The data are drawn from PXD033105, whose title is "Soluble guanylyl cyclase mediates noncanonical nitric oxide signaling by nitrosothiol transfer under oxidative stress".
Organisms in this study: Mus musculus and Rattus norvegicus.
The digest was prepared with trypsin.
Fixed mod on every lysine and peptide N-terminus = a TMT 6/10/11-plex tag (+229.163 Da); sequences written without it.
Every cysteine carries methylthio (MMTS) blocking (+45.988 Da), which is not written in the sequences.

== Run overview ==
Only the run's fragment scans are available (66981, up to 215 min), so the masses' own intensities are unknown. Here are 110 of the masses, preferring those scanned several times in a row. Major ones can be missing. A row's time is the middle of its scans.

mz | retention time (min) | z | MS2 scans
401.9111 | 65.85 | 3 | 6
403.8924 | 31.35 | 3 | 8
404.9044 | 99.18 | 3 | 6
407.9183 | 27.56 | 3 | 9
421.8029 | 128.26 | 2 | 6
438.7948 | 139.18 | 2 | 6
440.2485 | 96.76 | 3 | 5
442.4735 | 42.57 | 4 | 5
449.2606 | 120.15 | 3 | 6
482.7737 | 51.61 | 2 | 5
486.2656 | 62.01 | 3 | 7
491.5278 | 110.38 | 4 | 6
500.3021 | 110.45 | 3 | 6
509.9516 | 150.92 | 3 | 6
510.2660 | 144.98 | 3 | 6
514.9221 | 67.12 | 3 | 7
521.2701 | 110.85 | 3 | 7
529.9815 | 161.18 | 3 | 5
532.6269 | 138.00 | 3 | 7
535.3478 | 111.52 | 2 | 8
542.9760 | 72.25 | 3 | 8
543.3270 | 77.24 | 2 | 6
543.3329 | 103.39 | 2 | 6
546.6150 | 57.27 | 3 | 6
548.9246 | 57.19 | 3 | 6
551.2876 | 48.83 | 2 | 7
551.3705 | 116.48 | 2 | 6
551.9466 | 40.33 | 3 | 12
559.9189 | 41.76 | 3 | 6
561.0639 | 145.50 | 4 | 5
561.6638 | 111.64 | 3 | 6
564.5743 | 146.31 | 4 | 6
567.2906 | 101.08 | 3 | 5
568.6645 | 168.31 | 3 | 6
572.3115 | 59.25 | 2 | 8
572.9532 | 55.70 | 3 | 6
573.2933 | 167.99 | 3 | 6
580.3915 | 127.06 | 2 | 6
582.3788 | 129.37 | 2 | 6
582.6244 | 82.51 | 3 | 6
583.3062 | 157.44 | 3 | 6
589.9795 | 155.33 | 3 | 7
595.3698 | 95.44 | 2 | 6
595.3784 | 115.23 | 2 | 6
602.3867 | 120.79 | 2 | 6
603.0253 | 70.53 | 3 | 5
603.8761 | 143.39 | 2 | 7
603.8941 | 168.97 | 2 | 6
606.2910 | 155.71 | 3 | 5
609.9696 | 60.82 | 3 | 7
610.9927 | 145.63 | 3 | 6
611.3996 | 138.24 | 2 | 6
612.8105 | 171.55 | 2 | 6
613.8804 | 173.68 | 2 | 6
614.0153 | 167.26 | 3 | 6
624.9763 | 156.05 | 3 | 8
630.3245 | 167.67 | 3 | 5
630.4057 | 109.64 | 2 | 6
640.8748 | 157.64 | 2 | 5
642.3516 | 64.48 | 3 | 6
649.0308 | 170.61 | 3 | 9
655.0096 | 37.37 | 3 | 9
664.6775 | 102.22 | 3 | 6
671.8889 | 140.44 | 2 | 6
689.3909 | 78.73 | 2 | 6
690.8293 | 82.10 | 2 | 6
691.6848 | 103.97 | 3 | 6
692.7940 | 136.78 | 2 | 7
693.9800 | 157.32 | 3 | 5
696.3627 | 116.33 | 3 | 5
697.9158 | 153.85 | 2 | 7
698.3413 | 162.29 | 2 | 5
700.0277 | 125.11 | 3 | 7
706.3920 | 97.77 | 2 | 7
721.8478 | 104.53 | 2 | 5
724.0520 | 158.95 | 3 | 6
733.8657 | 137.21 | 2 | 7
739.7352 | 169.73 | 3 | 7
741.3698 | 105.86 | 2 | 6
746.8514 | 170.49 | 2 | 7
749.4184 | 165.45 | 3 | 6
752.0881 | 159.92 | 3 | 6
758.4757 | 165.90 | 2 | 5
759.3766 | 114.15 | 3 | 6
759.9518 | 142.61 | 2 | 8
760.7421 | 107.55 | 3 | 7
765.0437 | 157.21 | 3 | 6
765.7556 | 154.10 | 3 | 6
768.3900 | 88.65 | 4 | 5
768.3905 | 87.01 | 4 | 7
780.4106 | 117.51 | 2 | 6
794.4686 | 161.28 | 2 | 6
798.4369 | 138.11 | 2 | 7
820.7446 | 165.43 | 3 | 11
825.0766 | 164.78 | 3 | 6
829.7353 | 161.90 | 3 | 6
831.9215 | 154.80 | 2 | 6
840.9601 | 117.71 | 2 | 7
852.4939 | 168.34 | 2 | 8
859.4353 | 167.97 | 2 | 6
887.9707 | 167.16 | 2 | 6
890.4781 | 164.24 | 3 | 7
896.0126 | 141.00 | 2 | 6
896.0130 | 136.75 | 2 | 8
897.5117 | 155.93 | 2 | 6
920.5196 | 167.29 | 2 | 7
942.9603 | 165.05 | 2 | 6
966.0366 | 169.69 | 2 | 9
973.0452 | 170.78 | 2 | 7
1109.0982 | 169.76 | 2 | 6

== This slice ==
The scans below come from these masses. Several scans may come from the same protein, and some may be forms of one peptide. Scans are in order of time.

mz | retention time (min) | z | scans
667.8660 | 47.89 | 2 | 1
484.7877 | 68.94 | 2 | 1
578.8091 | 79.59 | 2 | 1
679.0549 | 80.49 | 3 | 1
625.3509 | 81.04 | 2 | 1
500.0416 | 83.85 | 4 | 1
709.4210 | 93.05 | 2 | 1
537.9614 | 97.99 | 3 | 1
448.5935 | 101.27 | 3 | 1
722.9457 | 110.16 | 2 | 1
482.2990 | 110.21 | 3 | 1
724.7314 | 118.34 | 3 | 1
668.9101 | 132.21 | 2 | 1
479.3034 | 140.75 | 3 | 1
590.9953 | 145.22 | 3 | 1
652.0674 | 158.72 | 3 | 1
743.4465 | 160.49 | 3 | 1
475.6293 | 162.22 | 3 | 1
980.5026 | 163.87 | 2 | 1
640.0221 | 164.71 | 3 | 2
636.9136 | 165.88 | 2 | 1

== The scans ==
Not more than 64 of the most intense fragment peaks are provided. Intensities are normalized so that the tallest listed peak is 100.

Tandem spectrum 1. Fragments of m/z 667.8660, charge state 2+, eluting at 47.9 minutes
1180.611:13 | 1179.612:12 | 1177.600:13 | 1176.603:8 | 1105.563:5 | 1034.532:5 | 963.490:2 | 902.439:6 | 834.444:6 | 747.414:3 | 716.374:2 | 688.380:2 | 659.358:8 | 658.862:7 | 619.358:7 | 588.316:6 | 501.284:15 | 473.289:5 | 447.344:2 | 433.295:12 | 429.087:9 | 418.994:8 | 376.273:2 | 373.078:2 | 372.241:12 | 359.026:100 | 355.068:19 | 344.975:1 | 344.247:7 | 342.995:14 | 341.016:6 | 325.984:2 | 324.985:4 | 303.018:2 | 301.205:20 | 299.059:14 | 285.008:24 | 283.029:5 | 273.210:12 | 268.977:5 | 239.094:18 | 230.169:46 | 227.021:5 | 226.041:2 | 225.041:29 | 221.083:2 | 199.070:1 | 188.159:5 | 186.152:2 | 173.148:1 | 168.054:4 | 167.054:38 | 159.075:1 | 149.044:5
Shortlist: {"AAESQGEGK": "99%"}
Protein: Small ribosomal subunit protein mS31 (Mrps31, B0BN56, Rattus norvegicus)
Fragment matches:
* 376.273 = y1
* 433.295 = y2
* 619.358 = y4
* 747.414 = y5
* 834.444 = y6
* 963.490 = y7
* 1034.532 = y8
* 301.205 = b1
* 372.241 = b2
* 501.284 = b3
* 588.316 = b4
* 716.374 = b5
* 902.439 = b7
* 273.210 = a1
* 344.247 = a2
* 473.289 = a3
* 688.380 = a5
* 658.862 = precursor-H2O++
* 659.358 = precursor-NH3++
* 230.169 = cleaved tag

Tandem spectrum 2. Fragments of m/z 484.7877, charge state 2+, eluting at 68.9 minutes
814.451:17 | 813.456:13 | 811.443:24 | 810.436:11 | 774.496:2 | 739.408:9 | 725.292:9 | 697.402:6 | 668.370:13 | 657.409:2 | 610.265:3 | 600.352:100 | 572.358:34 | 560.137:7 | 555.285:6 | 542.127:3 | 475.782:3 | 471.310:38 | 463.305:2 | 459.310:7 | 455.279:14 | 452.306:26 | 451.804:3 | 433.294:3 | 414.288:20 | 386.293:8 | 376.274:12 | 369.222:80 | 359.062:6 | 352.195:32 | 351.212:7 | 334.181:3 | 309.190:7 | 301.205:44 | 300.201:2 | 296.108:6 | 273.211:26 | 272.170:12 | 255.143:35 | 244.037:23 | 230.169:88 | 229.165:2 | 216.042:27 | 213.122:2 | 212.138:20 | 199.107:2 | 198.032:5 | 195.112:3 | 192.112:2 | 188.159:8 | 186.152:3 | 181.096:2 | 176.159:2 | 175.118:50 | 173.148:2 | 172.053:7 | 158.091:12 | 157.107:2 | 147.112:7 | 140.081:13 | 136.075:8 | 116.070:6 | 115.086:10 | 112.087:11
Shortlist: {"ALGEPPR": "99%"}
Protein: Small ribosomal subunit protein mS31 (Mrps31, B0BN56, Rattus norvegicus)
Fragment matches:
* 175.118 = y1
* 272.170 = y2
* 369.222 = y3
* 555.285 = y5
* 668.370 = y6
* 301.205 = b1
* 414.288 = b2
* 471.310 = b3
* 600.352 = b4
* 697.402 = b5
* 157.107 = y1-H2O
* 158.091 = y1-NH3
* 255.143 = y2-NH3
* 351.212 = y3-H2O
* 352.195 = y3-NH3
* 273.211 = a1
* 386.293 = a2
* 572.358 = a4
* 475.782 = precursor-H2O++
* 195.112 = internal-PP
* 112.087 = immonium R-NH3
* 230.169 = cleaved tag

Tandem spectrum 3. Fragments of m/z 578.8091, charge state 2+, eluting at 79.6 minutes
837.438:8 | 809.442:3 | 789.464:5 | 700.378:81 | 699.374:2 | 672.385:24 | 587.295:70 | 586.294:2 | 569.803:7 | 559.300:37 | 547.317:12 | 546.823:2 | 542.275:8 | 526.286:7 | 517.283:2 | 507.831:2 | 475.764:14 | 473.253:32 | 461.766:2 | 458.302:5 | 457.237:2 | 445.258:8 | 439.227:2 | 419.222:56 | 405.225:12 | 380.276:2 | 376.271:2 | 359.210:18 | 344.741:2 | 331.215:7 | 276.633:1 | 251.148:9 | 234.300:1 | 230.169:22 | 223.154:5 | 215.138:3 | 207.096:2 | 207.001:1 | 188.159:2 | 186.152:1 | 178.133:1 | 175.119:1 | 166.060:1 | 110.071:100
Shortlist: {"ENNIHLTS": "99%"}
Protein: Small ribosomal subunit protein mS31 (Mrps31, B0BN56, Rattus norvegicus)
Fragment matches:
* 207.096 = y2
* 457.237 = y4
* 359.210 = b1
* 473.253 = b2
* 587.295 = b3
* 700.378 = b4
* 837.438 = b5
* 419.222 = b5++
* 475.764 = b6++
* 526.286 = b7++
* 439.227 = y4-H2O
* 517.283 = b7-H2O++
* 331.215 = a1
* 445.258 = a2
* 559.300 = a3
* 672.385 = a4
* 809.442 = a5
* 569.803 = precursor-H2O++
* 215.138 = internal-LT
* 223.154 = internal-IH-CO
* 251.148 = internal-IH
* 110.071 = immonium H
* 230.169 = cleaved tag

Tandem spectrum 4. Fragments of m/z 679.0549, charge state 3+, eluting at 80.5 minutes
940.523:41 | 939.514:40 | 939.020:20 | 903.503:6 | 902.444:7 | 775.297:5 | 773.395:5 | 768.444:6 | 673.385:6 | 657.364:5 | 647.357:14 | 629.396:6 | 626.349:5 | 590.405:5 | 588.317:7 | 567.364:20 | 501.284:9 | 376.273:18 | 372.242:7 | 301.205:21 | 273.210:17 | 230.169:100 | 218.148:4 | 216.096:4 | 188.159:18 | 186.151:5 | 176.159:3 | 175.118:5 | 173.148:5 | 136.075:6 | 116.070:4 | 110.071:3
Against scan 1, the neutral mass is about 700.43 Da heavier. Recurring here: scan 1's b1, b2, b3, b4, b7 and y1.
Shortlist: {"AAESQGEGKETLK": "99%"}
Protein: Small ribosomal subunit protein mS31 (Mrps31, B0BN56, Rattus norvegicus)
Fragment matches:
* 376.273 = y1
* 590.405 = y3
* 567.364 = y6++
* 301.205 = b1
* 372.242 = b2
* 501.284 = b3
* 588.317 = b4
* 773.395 = b6
* 902.444 = b7
* 273.210 = a1
* 673.385 = precursor-NH3+++
* 230.169 = cleaved tag

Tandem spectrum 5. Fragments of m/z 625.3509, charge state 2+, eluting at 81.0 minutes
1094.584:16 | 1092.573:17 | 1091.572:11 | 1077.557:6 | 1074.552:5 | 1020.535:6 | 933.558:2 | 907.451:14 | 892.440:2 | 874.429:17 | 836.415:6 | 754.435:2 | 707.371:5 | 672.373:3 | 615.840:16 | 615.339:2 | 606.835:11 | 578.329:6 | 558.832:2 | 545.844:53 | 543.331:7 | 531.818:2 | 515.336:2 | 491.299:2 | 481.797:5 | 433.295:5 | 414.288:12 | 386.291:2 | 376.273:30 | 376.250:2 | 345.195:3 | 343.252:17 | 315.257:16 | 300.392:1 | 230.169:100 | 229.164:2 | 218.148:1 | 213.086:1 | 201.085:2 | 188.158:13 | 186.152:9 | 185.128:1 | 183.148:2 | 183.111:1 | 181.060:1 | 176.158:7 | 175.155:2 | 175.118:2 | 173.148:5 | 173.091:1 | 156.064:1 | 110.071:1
Shortlist: {"LAEESDK": "99%"}
Protein: Arsenite methyltransferase (As3mt, Q8VHT6, Rattus norvegicus) (or a close relative)
Fragment matches:
* 376.273 = y1
* 491.299 = y2
* 578.329 = y3
* 707.371 = y4
* 836.415 = y5
* 907.451 = y6
* 343.252 = b1
* 414.288 = b2
* 543.331 = b3
* 672.373 = b4
* 874.429 = b6
* 315.257 = a1
* 386.291 = a2
* 515.336 = a3
* 230.169 = cleaved tag

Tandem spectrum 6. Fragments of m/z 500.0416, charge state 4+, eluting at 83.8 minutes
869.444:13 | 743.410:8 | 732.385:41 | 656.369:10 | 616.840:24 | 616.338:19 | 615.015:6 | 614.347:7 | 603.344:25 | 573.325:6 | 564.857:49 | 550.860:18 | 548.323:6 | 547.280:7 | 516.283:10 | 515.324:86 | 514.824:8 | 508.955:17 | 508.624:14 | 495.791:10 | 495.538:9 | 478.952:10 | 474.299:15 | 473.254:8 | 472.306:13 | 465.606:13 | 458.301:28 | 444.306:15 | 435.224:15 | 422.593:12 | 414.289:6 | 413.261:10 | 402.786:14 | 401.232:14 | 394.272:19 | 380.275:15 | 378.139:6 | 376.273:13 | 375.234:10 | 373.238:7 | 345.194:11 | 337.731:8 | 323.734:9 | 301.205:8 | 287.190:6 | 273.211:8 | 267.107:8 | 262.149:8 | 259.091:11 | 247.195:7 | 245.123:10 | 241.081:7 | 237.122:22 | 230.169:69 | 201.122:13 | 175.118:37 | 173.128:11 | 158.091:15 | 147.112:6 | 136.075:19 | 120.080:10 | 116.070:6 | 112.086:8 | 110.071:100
Shortlist: {"KSLQNVHEEVISR": "99%"}
Protein: Arsenite methyltransferase (As3mt, Q8VHT6, Rattus norvegicus)
Fragment matches:
* 175.118 = y1
* 262.149 = y2
* 375.234 = y3
* 474.299 = y4
* 603.344 = y5
* 732.385 = y6
* 869.444 = y7
* 435.224 = y7++
* 337.731 = b2++
* 394.272 = b3++
* 458.301 = b4++
* 515.324 = b5++
* 564.857 = b6++
* 422.593 = b7+++
* 465.606 = b8+++
* 508.624 = b9+++
* 158.091 = y1-NH3
* 245.123 = y2-NH3
* 495.538 = precursor-H2O++++
* 173.128 = internal-SL-CO
* 201.122 = internal-SL
* 241.081 = internal-EE-H2O
* 259.091 = internal-EE
* 267.107 = internal-HE
* 110.071 = immonium H
* 112.086 = immonium R-NH3
* 230.169 = cleaved tag
* 495.791 = precursor-H2O++++ 13C
* 508.955 = b9+++ 13C

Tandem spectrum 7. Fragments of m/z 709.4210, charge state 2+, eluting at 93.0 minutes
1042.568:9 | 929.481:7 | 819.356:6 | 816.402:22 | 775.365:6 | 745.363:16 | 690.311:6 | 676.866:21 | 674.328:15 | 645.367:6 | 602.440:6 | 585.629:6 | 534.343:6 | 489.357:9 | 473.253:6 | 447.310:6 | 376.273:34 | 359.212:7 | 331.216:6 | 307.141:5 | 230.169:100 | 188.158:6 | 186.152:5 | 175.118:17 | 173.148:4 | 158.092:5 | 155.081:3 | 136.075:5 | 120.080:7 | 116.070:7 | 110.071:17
Shortlist: {"ENSNAAIIK": "99%"}
Protein: General transcription factor IIH subunit 1 (Gtf2h1, Q9DBA9, Mus musculus)
Fragment matches:
* 376.273 = y1
* 489.357 = y2
* 602.440 = y3
* 359.212 = b1
* 473.253 = b2
* 674.328 = b4
* 745.363 = b5
* 816.402 = b6
* 929.481 = b7
* 1042.568 = b8
* 331.216 = a1
* 230.169 = cleaved tag

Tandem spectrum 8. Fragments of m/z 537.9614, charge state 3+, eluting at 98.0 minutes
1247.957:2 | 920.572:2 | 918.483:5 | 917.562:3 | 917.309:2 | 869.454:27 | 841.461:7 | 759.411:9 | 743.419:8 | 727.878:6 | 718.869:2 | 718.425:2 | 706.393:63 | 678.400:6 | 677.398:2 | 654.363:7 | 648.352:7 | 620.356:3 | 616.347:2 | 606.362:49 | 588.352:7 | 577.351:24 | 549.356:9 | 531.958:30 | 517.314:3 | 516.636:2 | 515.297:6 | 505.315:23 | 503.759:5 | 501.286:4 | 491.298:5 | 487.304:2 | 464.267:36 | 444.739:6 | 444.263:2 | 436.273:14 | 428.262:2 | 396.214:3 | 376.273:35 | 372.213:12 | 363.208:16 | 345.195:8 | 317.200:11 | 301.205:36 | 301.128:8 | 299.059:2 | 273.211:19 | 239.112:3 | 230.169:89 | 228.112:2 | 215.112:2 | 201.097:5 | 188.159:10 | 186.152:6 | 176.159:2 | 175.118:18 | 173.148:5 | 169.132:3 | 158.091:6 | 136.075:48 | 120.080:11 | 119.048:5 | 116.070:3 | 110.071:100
Shortlist: {"AYLEYHTEK": "99%"}
Protein: Arsenite methyltransferase (As3mt, Q8VHT6, Rattus norvegicus)
Fragment matches:
* 376.273 = y1
* 505.315 = y2
* 606.362 = y3
* 743.419 = y4
* 372.213 = y4++
* 301.205 = b1
* 464.267 = b2
* 577.351 = b3
* 706.393 = b4
* 869.454 = b5
* 503.759 = b6++
* 487.304 = y2-H2O
* 588.352 = y3-H2O
* 363.208 = y4-H2O++
* 444.739 = y5-H2O++
* 273.211 = a1
* 436.273 = a2
* 549.356 = a3
* 678.400 = a4
* 841.461 = a5
* 531.958 = precursor-H2O+++
* 239.112 = internal-HT
* 301.128 = internal-YH
* 110.071 = immonium H
* 136.075 = immonium Y
* 230.169 = cleaved tag

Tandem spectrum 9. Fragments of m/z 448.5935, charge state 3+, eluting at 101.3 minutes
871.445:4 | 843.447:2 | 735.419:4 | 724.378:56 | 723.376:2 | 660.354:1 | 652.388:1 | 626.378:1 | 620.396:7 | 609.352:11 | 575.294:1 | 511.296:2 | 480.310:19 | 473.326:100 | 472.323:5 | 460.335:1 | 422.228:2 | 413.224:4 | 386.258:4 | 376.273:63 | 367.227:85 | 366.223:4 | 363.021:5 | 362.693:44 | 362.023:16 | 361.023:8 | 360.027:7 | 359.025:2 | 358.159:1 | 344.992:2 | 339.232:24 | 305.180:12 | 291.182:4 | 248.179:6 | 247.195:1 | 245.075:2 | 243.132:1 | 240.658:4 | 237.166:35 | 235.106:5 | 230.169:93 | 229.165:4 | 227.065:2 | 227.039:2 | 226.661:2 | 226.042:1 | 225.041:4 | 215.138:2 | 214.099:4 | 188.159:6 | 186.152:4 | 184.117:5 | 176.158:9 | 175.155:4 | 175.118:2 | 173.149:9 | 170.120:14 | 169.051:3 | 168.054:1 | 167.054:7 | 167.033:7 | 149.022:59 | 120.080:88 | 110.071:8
Shortlist: {"HLEDFPK": "99%"}
Protein: Small ribosomal subunit protein mS31 (Mrps31, B0BN56, Rattus norvegicus)
Fragment matches:
* 376.273 = y1
* 473.326 = y2
* 237.166 = y2++
* 620.396 = y3
* 735.419 = y4
* 367.227 = b1
* 184.117 = b1++
* 480.310 = b2
* 240.658 = b2++
* 609.352 = b3
* 305.180 = b3++
* 724.378 = b4
* 362.693 = b4++
* 871.445 = b5
* 339.232 = a1
* 843.447 = a5
* 215.138 = internal-LE-CO
* 227.065 = internal-ED-H2O
* 243.132 = internal-LE
* 245.075 = internal-ED
* 358.159 = internal-LED
* 110.071 = immonium H
* 120.080 = immonium F
* 230.169 = cleaved tag

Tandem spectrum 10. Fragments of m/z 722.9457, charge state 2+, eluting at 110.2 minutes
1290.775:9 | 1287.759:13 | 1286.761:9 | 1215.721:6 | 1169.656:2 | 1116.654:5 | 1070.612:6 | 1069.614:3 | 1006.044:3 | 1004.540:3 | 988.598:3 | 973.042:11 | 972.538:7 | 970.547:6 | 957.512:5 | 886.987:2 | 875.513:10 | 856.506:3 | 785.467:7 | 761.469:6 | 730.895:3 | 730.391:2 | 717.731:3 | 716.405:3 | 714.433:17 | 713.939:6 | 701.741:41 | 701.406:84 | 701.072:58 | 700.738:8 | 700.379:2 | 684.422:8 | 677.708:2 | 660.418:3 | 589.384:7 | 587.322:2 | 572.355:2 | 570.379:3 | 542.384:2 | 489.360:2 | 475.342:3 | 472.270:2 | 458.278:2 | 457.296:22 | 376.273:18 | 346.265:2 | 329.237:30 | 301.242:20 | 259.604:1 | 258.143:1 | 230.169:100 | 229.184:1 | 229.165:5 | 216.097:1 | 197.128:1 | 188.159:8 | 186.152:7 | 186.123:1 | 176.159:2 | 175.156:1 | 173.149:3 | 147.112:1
Shortlist: {"VQLNTANVK": "99%"}
Protein: Small ribosomal subunit protein mS31 (Mrps31, B0BN56, Rattus norvegicus)
Fragment matches:
* 376.273 = y1
* 475.342 = y2
* 589.384 = y3
* 660.418 = y4
* 761.469 = y5
* 875.513 = y6
* 988.598 = y7
* 1116.654 = y8
* 329.237 = b1
* 457.296 = b2
* 570.379 = b3
* 684.422 = b4
* 785.467 = b5
* 856.506 = b6
* 970.547 = b7
* 1069.614 = b8
* 572.355 = y3-NH3
* 301.242 = a1
* 542.384 = a3
* 713.939 = precursor-H2O++
* 714.433 = precursor-NH3++
* 230.169 = cleaved tag

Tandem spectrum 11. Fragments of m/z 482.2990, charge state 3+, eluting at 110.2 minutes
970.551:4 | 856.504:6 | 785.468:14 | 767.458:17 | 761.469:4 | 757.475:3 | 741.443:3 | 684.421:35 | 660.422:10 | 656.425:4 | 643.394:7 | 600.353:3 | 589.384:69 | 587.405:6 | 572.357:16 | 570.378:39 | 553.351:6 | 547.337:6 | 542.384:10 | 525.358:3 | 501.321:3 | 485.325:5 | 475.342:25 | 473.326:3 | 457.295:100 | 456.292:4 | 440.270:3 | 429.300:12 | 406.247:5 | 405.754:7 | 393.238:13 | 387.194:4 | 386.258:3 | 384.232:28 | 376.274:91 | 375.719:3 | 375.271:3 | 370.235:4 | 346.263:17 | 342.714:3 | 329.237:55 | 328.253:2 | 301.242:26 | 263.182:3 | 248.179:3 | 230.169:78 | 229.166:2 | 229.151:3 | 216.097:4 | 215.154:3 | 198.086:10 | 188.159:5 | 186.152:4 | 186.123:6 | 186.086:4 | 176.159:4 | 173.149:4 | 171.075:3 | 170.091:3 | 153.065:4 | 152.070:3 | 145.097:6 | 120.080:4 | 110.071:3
Same neutral mass as scan 10, in a different charge state and at about the same time. The peaks in common include scan 10's b5, b6, b7, y1, y2, y3, y4 and y5.
Shortlist: {"VQLNTANVK": "99%"}
Protein: Small ribosomal subunit protein mS31 (Mrps31, B0BN56, Rattus norvegicus)
Fragment matches:
* 376.274 = y1
* 475.342 = y2
* 589.384 = y3
* 660.422 = y4
* 761.469 = y5
* 329.237 = b1
* 457.295 = b2
* 570.378 = b3
* 684.421 = b4
* 785.468 = b5
* 856.504 = b6
* 970.551 = b7
* 572.357 = y3-NH3
* 643.394 = y4-NH3
* 440.270 = b2-NH3
* 553.351 = b3-NH3
* 767.458 = b5-H2O
* 301.242 = a1
* 429.300 = a2
* 542.384 = a3
* 656.425 = a4
* 757.475 = a5
* 186.086 = internal-AN
* 198.086 = internal-NT-H2O
* 216.097 = internal-NT
* 230.169 = cleaved tag

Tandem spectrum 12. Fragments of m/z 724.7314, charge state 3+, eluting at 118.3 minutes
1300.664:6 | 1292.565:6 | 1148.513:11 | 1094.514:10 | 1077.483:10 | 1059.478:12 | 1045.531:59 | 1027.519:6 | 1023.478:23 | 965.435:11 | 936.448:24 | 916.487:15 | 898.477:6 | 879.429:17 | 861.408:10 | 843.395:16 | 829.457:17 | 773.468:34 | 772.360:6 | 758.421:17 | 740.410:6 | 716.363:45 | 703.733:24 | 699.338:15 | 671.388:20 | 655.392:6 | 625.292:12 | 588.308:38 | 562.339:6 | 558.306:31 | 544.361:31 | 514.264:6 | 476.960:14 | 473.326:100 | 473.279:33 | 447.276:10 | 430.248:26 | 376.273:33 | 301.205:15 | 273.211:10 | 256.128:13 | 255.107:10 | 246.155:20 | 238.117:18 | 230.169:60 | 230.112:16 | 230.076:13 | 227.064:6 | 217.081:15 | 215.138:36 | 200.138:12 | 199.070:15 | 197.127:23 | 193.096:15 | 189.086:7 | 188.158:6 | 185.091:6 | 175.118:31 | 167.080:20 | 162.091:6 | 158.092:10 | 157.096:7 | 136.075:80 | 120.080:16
Shortlist: {"AEQLSASEPSAVTQAPK": "99%"}
Protein: Poly(ADP-ribose) glycohydrolase (Parg, Q9QYM2, Rattus norvegicus)
Fragment matches:
* 376.273 = y1
* 473.326 = y2
* 544.361 = y3
* 773.468 = y5
* 301.205 = b1
* 430.248 = b2
* 558.306 = b3
* 671.388 = b4
* 758.421 = b5
* 829.457 = b6
* 916.487 = b7
* 1045.531 = b8
* 655.392 = y4-NH3
* 740.410 = b5-H2O
* 898.477 = b7-H2O
* 1027.519 = b8-H2O
* 273.211 = a1
* 238.117 = internal-PSA-H2O
* 256.128 = internal-PSA
* 230.169 = cleaved tag

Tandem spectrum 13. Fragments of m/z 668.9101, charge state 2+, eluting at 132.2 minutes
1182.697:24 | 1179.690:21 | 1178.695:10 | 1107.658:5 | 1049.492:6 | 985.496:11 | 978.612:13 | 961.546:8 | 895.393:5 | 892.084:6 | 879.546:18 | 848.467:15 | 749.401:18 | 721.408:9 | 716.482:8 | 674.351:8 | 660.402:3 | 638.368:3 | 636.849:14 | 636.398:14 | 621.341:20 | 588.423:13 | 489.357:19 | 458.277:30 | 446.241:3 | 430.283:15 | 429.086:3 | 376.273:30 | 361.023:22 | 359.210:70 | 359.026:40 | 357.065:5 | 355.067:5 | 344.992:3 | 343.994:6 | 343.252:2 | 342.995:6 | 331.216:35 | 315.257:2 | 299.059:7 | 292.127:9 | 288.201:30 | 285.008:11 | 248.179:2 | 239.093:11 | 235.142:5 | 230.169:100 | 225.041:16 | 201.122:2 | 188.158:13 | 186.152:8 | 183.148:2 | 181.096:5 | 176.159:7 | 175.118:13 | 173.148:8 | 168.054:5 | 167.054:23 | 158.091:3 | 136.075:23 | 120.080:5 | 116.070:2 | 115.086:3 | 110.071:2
Shortlist: {"EVYQVLK": "99%"}
Protein: Arsenite methyltransferase (As3mt, Q8VHT6, Rattus norvegicus) (or a close relative)
Fragment matches:
* 376.273 = y1
* 489.357 = y2
* 588.423 = y3
* 716.482 = y4
* 879.546 = y5
* 978.612 = y6
* 359.210 = b1
* 458.277 = b2
* 621.341 = b3
* 749.401 = b4
* 848.467 = b5
* 961.546 = b6
* 331.216 = a1
* 430.283 = a2
* 721.408 = a4
* 660.402 = precursor-NH3++
* 136.075 = immonium Y
* 230.169 = cleaved tag

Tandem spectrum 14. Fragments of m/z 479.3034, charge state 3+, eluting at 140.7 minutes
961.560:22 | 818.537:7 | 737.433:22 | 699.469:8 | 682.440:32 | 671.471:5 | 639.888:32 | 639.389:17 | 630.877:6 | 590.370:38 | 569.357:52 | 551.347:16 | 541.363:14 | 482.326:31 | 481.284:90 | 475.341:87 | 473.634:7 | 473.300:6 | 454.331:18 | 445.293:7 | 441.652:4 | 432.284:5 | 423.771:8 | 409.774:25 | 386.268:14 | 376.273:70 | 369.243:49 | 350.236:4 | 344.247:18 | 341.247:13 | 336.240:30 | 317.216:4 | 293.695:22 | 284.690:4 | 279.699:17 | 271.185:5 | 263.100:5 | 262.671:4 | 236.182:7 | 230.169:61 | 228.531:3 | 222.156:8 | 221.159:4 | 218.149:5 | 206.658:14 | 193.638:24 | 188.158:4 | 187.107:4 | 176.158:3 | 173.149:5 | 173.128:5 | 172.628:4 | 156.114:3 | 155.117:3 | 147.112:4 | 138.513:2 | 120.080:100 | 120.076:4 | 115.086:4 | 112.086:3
Shortlist: {"RLSIFDVK": "99%"}
Protein: Small ribosomal subunit protein mS31 (Mrps31, B0BN56, Rattus norvegicus)
Fragment matches:
* 376.273 = y1
* 475.341 = y2
* 590.370 = y3
* 737.433 = y4
* 386.268 = b1
* 193.638 = b1++
* 293.695 = b3++
* 699.469 = b4
* 350.236 = b4++
* 423.771 = b5++
* 961.560 = b6
* 481.284 = b6++
* 482.326 = b2-NH3
* 569.357 = b3-NH3
* 284.690 = b3-H2O++
* 682.440 = b4-NH3
* 671.471 = a4
* 473.300 = precursor-H2O+++
* 263.100 = internal-FD
* 112.086 = immonium R-NH3
* 120.080 = immonium F
* 230.169 = cleaved tag
* 473.634 = precursor-H2O+++ 13C

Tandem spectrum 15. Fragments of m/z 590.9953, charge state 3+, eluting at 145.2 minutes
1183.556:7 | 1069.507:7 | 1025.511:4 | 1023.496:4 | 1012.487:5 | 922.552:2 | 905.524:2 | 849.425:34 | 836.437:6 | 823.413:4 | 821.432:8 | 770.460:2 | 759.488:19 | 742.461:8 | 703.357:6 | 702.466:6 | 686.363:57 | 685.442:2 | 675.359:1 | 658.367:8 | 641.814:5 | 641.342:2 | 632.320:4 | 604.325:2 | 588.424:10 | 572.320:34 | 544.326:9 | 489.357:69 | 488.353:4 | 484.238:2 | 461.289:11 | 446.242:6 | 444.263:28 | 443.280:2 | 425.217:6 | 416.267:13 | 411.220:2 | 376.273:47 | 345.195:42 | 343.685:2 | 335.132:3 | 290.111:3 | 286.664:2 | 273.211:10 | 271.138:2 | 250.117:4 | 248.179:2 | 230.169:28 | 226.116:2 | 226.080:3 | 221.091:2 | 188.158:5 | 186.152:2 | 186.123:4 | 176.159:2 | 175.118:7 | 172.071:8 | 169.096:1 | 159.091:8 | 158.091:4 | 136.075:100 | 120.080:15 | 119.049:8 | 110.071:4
Shortlist: {"DVQNYYGNVLK": "99%"}
Protein: Arsenite methyltransferase (As3mt, Q8VHT6, Rattus norvegicus)
Fragment matches:
* 376.273 = y1
* 489.357 = y2
* 588.424 = y3
* 702.466 = y4
* 759.488 = y5
* 922.552 = y6
* 345.195 = b1
* 444.263 = b2
* 572.320 = b3
* 686.363 = b4
* 849.425 = b5
* 1012.487 = b6
* 1069.507 = b7
* 1183.556 = b8
* 685.442 = y4-NH3
* 742.461 = y5-NH3
* 905.524 = y6-NH3
* 416.267 = a2
* 544.326 = a3
* 658.367 = a4
* 821.432 = a5
* 172.071 = internal-GN
* 221.091 = internal-YG
* 271.138 = internal-GNV
* 335.132 = internal-YGN
* 136.075 = immonium Y
* 230.169 = cleaved tag

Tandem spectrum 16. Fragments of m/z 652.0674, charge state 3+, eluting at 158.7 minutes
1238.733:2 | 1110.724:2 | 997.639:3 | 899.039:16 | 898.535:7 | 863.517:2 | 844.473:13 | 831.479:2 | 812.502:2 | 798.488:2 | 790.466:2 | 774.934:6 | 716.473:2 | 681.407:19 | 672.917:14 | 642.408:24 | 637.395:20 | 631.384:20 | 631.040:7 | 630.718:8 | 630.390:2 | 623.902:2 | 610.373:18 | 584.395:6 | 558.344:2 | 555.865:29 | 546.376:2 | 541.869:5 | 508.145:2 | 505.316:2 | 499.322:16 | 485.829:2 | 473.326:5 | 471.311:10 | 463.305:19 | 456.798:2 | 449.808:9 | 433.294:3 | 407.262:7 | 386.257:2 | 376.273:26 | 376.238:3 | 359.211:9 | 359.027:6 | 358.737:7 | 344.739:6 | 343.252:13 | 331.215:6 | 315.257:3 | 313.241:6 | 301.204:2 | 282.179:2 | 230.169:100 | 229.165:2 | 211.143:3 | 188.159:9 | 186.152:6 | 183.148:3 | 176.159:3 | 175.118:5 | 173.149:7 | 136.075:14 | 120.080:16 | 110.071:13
Shortlist: {"EKPLALYAFSK": "99%"}
Protein: Aldehyde dehydrogenase family 3 member B1 (Aldh3b1, Q5XI42, Rattus norvegicus)
Fragment matches:
* 376.273 = y1
* 463.305 = y2
* 610.373 = y3
* 681.407 = y4
* 844.473 = y5
* 1238.733 = y9
* 798.488 = y10++
* 359.211 = b1
* 716.473 = b2
* 358.737 = b2++
* 407.262 = b3++
* 997.639 = b5
* 499.322 = b5++
* 1110.724 = b6
* 555.865 = b6++
* 637.395 = b7++
* 672.917 = b8++
* 331.215 = a1
* 183.148 = internal-PL-CO
* 211.143 = internal-PL
* 282.179 = internal-PLA
* 120.080 = immonium F
* 136.075 = immonium Y
* 230.169 = cleaved tag

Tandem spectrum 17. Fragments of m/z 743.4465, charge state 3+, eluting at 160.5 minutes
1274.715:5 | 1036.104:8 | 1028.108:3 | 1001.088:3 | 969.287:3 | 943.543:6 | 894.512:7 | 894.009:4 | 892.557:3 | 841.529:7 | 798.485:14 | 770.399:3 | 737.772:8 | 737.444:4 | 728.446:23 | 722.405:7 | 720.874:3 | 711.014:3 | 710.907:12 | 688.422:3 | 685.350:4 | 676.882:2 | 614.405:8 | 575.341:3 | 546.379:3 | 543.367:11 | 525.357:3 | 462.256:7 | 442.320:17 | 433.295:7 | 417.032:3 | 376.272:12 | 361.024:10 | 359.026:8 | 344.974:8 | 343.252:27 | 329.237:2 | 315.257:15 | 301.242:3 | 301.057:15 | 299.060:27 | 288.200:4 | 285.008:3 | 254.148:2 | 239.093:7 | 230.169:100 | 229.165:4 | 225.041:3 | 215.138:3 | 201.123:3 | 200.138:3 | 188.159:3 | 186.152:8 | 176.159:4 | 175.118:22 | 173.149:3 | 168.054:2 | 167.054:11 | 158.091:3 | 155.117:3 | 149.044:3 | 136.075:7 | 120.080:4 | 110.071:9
Shortlist: {"LVTANIITVGNKELER": "99%"}
Protein: Arsenite methyltransferase (As3mt, Q8VHT6, Rattus norvegicus)
Fragment matches:
* 175.118 = y1
* 1274.715 = y9
* 894.009 = y14++
* 943.543 = y15++
* 343.252 = b1
* 442.320 = b2
* 543.367 = b3
* 614.405 = b4
* 728.446 = b5
* 841.529 = b6
* 158.091 = y1-NH3
* 525.357 = b3-H2O
* 315.257 = a1
* 737.444 = precursor-H2O+++
* 737.772 = precursor-NH3+++
* 230.169 = cleaved tag
* 894.512 = y14++ 13C

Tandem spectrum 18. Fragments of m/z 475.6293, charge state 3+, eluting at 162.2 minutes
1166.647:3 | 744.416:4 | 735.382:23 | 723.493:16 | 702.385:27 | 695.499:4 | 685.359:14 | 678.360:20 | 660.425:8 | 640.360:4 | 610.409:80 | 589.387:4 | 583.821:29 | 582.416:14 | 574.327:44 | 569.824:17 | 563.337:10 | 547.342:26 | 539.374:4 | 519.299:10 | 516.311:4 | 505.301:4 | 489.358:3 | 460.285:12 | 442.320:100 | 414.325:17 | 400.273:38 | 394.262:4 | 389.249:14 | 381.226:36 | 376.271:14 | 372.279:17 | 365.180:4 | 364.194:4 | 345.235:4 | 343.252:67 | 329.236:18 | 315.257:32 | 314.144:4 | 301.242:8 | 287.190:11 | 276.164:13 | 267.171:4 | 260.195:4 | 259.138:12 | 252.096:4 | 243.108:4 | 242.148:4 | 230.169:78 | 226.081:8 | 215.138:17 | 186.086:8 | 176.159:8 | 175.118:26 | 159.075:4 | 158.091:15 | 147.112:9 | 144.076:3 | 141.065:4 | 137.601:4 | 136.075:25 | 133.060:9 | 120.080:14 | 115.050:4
Shortlist: {"LVPALQNAITR": "99%"}
Protein: Aldehyde dehydrogenase family 3 member B1 (Aldh3b1, Q5XI42, Rattus norvegicus) (or a close relative)
Fragment matches:
* 175.118 = y1
* 276.164 = y2
* 389.249 = y3
* 460.285 = y4
* 574.327 = y5
* 702.385 = y6
* 343.252 = b1
* 442.320 = b2
* 539.374 = b3
* 610.409 = b4
* 723.493 = b5
* 158.091 = y1-NH3
* 259.138 = y2-NH3
* 685.359 = y6-NH3
* 315.257 = a1
* 414.325 = a2
* 582.416 = a4
* 695.499 = a5
* 186.086 = internal-NA
* 215.138 = internal-IT
* 242.148 = internal-LQ
* 243.108 = internal-QN
* 314.144 = internal-QNA
* 230.169 = cleaved tag

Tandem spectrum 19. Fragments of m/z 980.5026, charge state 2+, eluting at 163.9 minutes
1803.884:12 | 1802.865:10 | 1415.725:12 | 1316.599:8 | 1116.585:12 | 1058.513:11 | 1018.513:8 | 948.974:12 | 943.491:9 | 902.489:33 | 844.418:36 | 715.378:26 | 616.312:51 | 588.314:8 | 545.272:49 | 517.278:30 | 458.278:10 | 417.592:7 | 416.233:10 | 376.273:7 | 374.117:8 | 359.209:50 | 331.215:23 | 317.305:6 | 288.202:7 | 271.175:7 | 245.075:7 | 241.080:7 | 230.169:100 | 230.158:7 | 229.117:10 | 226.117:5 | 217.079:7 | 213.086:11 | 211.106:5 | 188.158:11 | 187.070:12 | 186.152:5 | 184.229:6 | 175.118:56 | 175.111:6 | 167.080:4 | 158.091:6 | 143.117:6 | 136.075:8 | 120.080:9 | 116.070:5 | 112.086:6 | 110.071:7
Shortlist: {"EGEAVEVDEETAAILR": "99%"}
Protein: Arsenite methyltransferase (As3mt, Q8VHT6, Rattus norvegicus)
Fragment matches:
* 175.118 = y1
* 288.202 = y2
* 902.489 = y8
* 1116.585 = y10
* 1415.725 = y13
* 359.209 = b1
* 416.233 = b2
* 545.272 = b3
* 616.312 = b4
* 715.378 = b5
* 844.418 = b6
* 943.491 = b7
* 1058.513 = b8
* 1316.599 = b10
* 158.091 = y1-NH3
* 271.175 = y2-NH3
* 331.215 = a1
* 517.278 = a3
* 588.314 = a4
* 187.070 = internal-GE
* 211.106 = internal-VE-H2O
* 217.079 = internal-DE-CO
* 229.117 = internal-VE
* 245.075 = internal-DE
* 374.117 = internal-DEE
* 112.086 = immonium R-NH3
* 230.169 = cleaved tag

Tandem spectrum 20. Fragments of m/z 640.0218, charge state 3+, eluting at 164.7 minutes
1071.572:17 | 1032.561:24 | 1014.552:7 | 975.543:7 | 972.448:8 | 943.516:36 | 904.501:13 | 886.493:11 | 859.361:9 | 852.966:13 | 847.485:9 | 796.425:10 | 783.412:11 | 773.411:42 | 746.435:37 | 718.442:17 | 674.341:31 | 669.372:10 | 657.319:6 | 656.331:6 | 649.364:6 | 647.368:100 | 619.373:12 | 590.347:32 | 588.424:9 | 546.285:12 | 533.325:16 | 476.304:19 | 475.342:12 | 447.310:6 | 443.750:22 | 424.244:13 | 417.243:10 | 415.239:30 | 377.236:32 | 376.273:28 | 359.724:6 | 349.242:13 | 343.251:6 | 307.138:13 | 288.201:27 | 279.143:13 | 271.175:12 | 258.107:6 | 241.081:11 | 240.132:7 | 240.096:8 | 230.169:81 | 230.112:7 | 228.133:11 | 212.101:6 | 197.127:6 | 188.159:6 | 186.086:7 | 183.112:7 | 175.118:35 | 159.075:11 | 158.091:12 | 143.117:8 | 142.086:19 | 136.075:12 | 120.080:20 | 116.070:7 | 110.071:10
Shortlist: {"FVGGGVTGAGLVQEEIR": "99%"}
Protein: Poly(ADP-ribose) glycohydrolase (Parg, Q9QYM2, Rattus norvegicus)
Fragment matches:
* 175.118 = y1
* 288.201 = y2
* 417.243 = y3
* 546.285 = y4
* 674.341 = y5
* 773.411 = y6
* 886.493 = y7
* 443.750 = y7++
* 943.516 = y8
* 1014.552 = y9
* 1071.572 = y10
* 377.236 = b1
* 476.304 = b2
* 533.325 = b3
* 590.347 = b4
* 647.368 = b5
* 746.435 = b6
* 847.485 = b7
* 904.501 = b8
* 975.543 = b9
* 1032.561 = b10
* 158.091 = y1-NH3
* 271.175 = y2-NH3
* 656.331 = y5-H2O
* 657.319 = y5-NH3
* 349.242 = a1
* 619.373 = a5
* 718.442 = a6
* 159.075 = internal-TG
* 186.086 = internal-GAG
* 212.101 = internal-TGA-H2O
* 228.133 = internal-VQ
* 230.112 = internal-TGA
* 240.096 = internal-QE-H2O
* 258.107 = internal-QE
* 120.080 = immonium F
* 230.169 = cleaved tag

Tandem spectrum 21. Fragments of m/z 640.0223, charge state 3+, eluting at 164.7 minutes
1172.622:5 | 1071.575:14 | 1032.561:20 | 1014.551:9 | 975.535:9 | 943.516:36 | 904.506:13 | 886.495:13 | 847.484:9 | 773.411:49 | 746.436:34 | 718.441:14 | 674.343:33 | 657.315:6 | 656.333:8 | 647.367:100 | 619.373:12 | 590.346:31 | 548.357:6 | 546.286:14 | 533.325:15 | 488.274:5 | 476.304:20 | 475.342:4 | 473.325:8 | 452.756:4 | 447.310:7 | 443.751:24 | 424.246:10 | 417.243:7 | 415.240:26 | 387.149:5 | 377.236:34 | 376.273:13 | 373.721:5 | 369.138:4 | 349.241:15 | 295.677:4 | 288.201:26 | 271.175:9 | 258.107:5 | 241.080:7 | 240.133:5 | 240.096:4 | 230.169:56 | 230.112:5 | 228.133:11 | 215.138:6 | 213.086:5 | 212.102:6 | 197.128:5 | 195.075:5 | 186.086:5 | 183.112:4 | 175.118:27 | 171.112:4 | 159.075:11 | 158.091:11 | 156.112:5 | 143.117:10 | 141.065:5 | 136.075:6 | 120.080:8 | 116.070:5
Same precursor as scan 20 and at about the same time. The peaks in common include scan 20's y4, y5, y6, y7, y7++, y8, y9 and y10.
Shortlist: {"FVGGGVTGAGLVQEEIR": "99%"}
Protein: Poly(ADP-ribose) glycohydrolase (Parg, Q9QYM2, Rattus norvegicus)
Fragment matches:
* 175.118 = y1
* 288.201 = y2
* 417.243 = y3
* 546.286 = y4
* 674.343 = y5
* 773.411 = y6
* 886.495 = y7
* 443.751 = y7++
* 943.516 = y8
* 1014.551 = y9
* 1071.575 = y10
* 1172.622 = y11
* 377.236 = b1
* 476.304 = b2
* 533.325 = b3
* 590.346 = b4
* 647.367 = b5
* 746.436 = b6
* 847.484 = b7
* 904.506 = b8
* 975.535 = b9
* 1032.561 = b10
* 158.091 = y1-NH3
* 271.175 = y2-NH3
* 656.333 = y5-H2O
* 657.315 = y5-NH3
* 349.241 = a1
* 619.373 = a5
* 718.441 = a6
* 141.065 = internal-TG-H2O
* 143.117 = internal-GL-CO
* 159.075 = internal-TG
* 171.112 = internal-GL
* 186.086 = internal-GAG
* 212.102 = internal-TGA-H2O
* 228.133 = internal-VQ
* 230.112 = internal-TGA
* 240.096 = internal-QE-H2O
* 258.107 = internal-QE
* 369.138 = internal-QEE-H2O
* 387.149 = internal-QEE
* 120.080 = immonium F
* 230.169 = cleaved tag

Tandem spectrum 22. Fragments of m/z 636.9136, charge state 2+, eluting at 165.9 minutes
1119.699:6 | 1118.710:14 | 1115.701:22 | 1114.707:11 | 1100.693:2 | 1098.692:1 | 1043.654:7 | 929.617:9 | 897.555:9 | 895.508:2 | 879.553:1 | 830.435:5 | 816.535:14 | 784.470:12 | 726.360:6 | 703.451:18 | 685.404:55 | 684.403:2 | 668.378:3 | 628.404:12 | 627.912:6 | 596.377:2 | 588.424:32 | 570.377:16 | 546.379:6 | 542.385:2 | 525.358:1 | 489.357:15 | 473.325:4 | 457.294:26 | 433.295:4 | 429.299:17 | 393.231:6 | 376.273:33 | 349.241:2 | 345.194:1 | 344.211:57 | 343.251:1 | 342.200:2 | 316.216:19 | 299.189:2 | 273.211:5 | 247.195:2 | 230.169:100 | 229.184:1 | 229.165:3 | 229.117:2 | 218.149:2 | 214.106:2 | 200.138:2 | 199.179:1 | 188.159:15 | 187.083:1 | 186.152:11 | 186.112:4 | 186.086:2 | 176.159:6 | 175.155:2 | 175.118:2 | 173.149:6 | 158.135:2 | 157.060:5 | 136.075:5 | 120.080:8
Shortlist: {"NLLDVIK": "99%"}
Protein: Small ribosomal subunit protein mS31 (Mrps31, B0BN56, Rattus norvegicus) (or a close relative)
Fragment matches:
* 376.273 = y1
* 489.357 = y2
* 588.424 = y3
* 703.451 = y4
* 816.535 = y5
* 929.617 = y6
* 344.211 = b1
* 457.294 = b2
* 570.377 = b3
* 685.404 = b4
* 784.470 = b5
* 897.555 = b6
* 668.378 = b4-NH3
* 879.553 = b6-H2O
* 316.216 = a1
* 429.299 = a2
* 542.385 = a3
* 627.912 = precursor-H2O++
* 628.404 = precursor-NH3++
* 229.117 = internal-LD
* 342.200 = internal-LLD
* 230.169 = cleaved tag

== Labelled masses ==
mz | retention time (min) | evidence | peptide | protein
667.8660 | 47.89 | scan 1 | AAESQGEGK | Mrps31
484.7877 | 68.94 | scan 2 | ALGEPPR | Mrps31
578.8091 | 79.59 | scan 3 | ENNIHLTS | Mrps31
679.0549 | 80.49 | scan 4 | AAESQGEGKETLK | Mrps31
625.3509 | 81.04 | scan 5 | LAEESDK | As3mt (or a close relative)
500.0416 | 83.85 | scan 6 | KSLQNVHEEVISR | As3mt
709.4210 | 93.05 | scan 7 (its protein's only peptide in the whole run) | ENSNAAIIK | Gtf2h1 (rests on one peptide)
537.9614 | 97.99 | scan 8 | AYLEYHTEK | As3mt
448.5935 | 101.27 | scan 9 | HLEDFPK | Mrps31
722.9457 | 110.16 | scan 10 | VQLNTANVK | Mrps31
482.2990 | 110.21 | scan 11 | VQLNTANVK | Mrps31
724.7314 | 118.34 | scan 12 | AEQLSASEPSAVTQAPK | Parg
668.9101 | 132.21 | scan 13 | EVYQVLK | As3mt (or a close relative)
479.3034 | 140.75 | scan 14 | RLSIFDVK | Mrps31
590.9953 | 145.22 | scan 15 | DVQNYYGNVLK | As3mt
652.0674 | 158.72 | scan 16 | EKPLALYAFSK | Aldh3b1
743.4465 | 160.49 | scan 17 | LVTANIITVGNKELER | As3mt
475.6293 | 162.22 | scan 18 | LVPALQNAITR | Aldh3b1 (or a close relative)
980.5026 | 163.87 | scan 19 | EGEAVEVDEETAAILR | As3mt
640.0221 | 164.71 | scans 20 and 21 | FVGGGVTGAGLVQEEIR | Parg
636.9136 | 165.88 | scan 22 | NLLDVIK | Mrps31 (or a close relative)

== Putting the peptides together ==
- Scans 1, 2, 3, 4, 9, 10, 11, 14 and 22: 8 peptides of Small ribosomal subunit protein mS31 (Mrps31, B0BN56, Rattus norvegicus). These scans cover residues 75-87, 89-95, 99-107, 130-136, 246-253, 328-334 and 380-387 of its 387 residues. 1 of the peptides could also come from a close relative.
- Scans 5, 6, 8, 13, 15, 17 and 19: 7 peptides of Arsenite methyltransferase (As3mt, Q8VHT6, Rattus norvegicus). These scans cover residues 12-22, 45-57, 113-121, 170-176, 230-245, 296-311 and 343-349 of its 369 residues. 2 of the peptides could also come from a close relative.
- Scans 12, 20 and 21: 2 peptides of Poly(ADP-ribose) glycohydrolase (Parg, Q9QYM2, Rattus norvegicus). These scans cover residues 162-178 and 738-754 of its 972 residues.
- Scans 16 and 18: 2 peptides of Aldehyde dehydrogenase family 3 member B1 (Aldh3b1, Q5XI42, Rattus norvegicus). These scans cover residues 260-270 and 359-369 of its 468 residues. 1 of the peptides could also come from a close relative.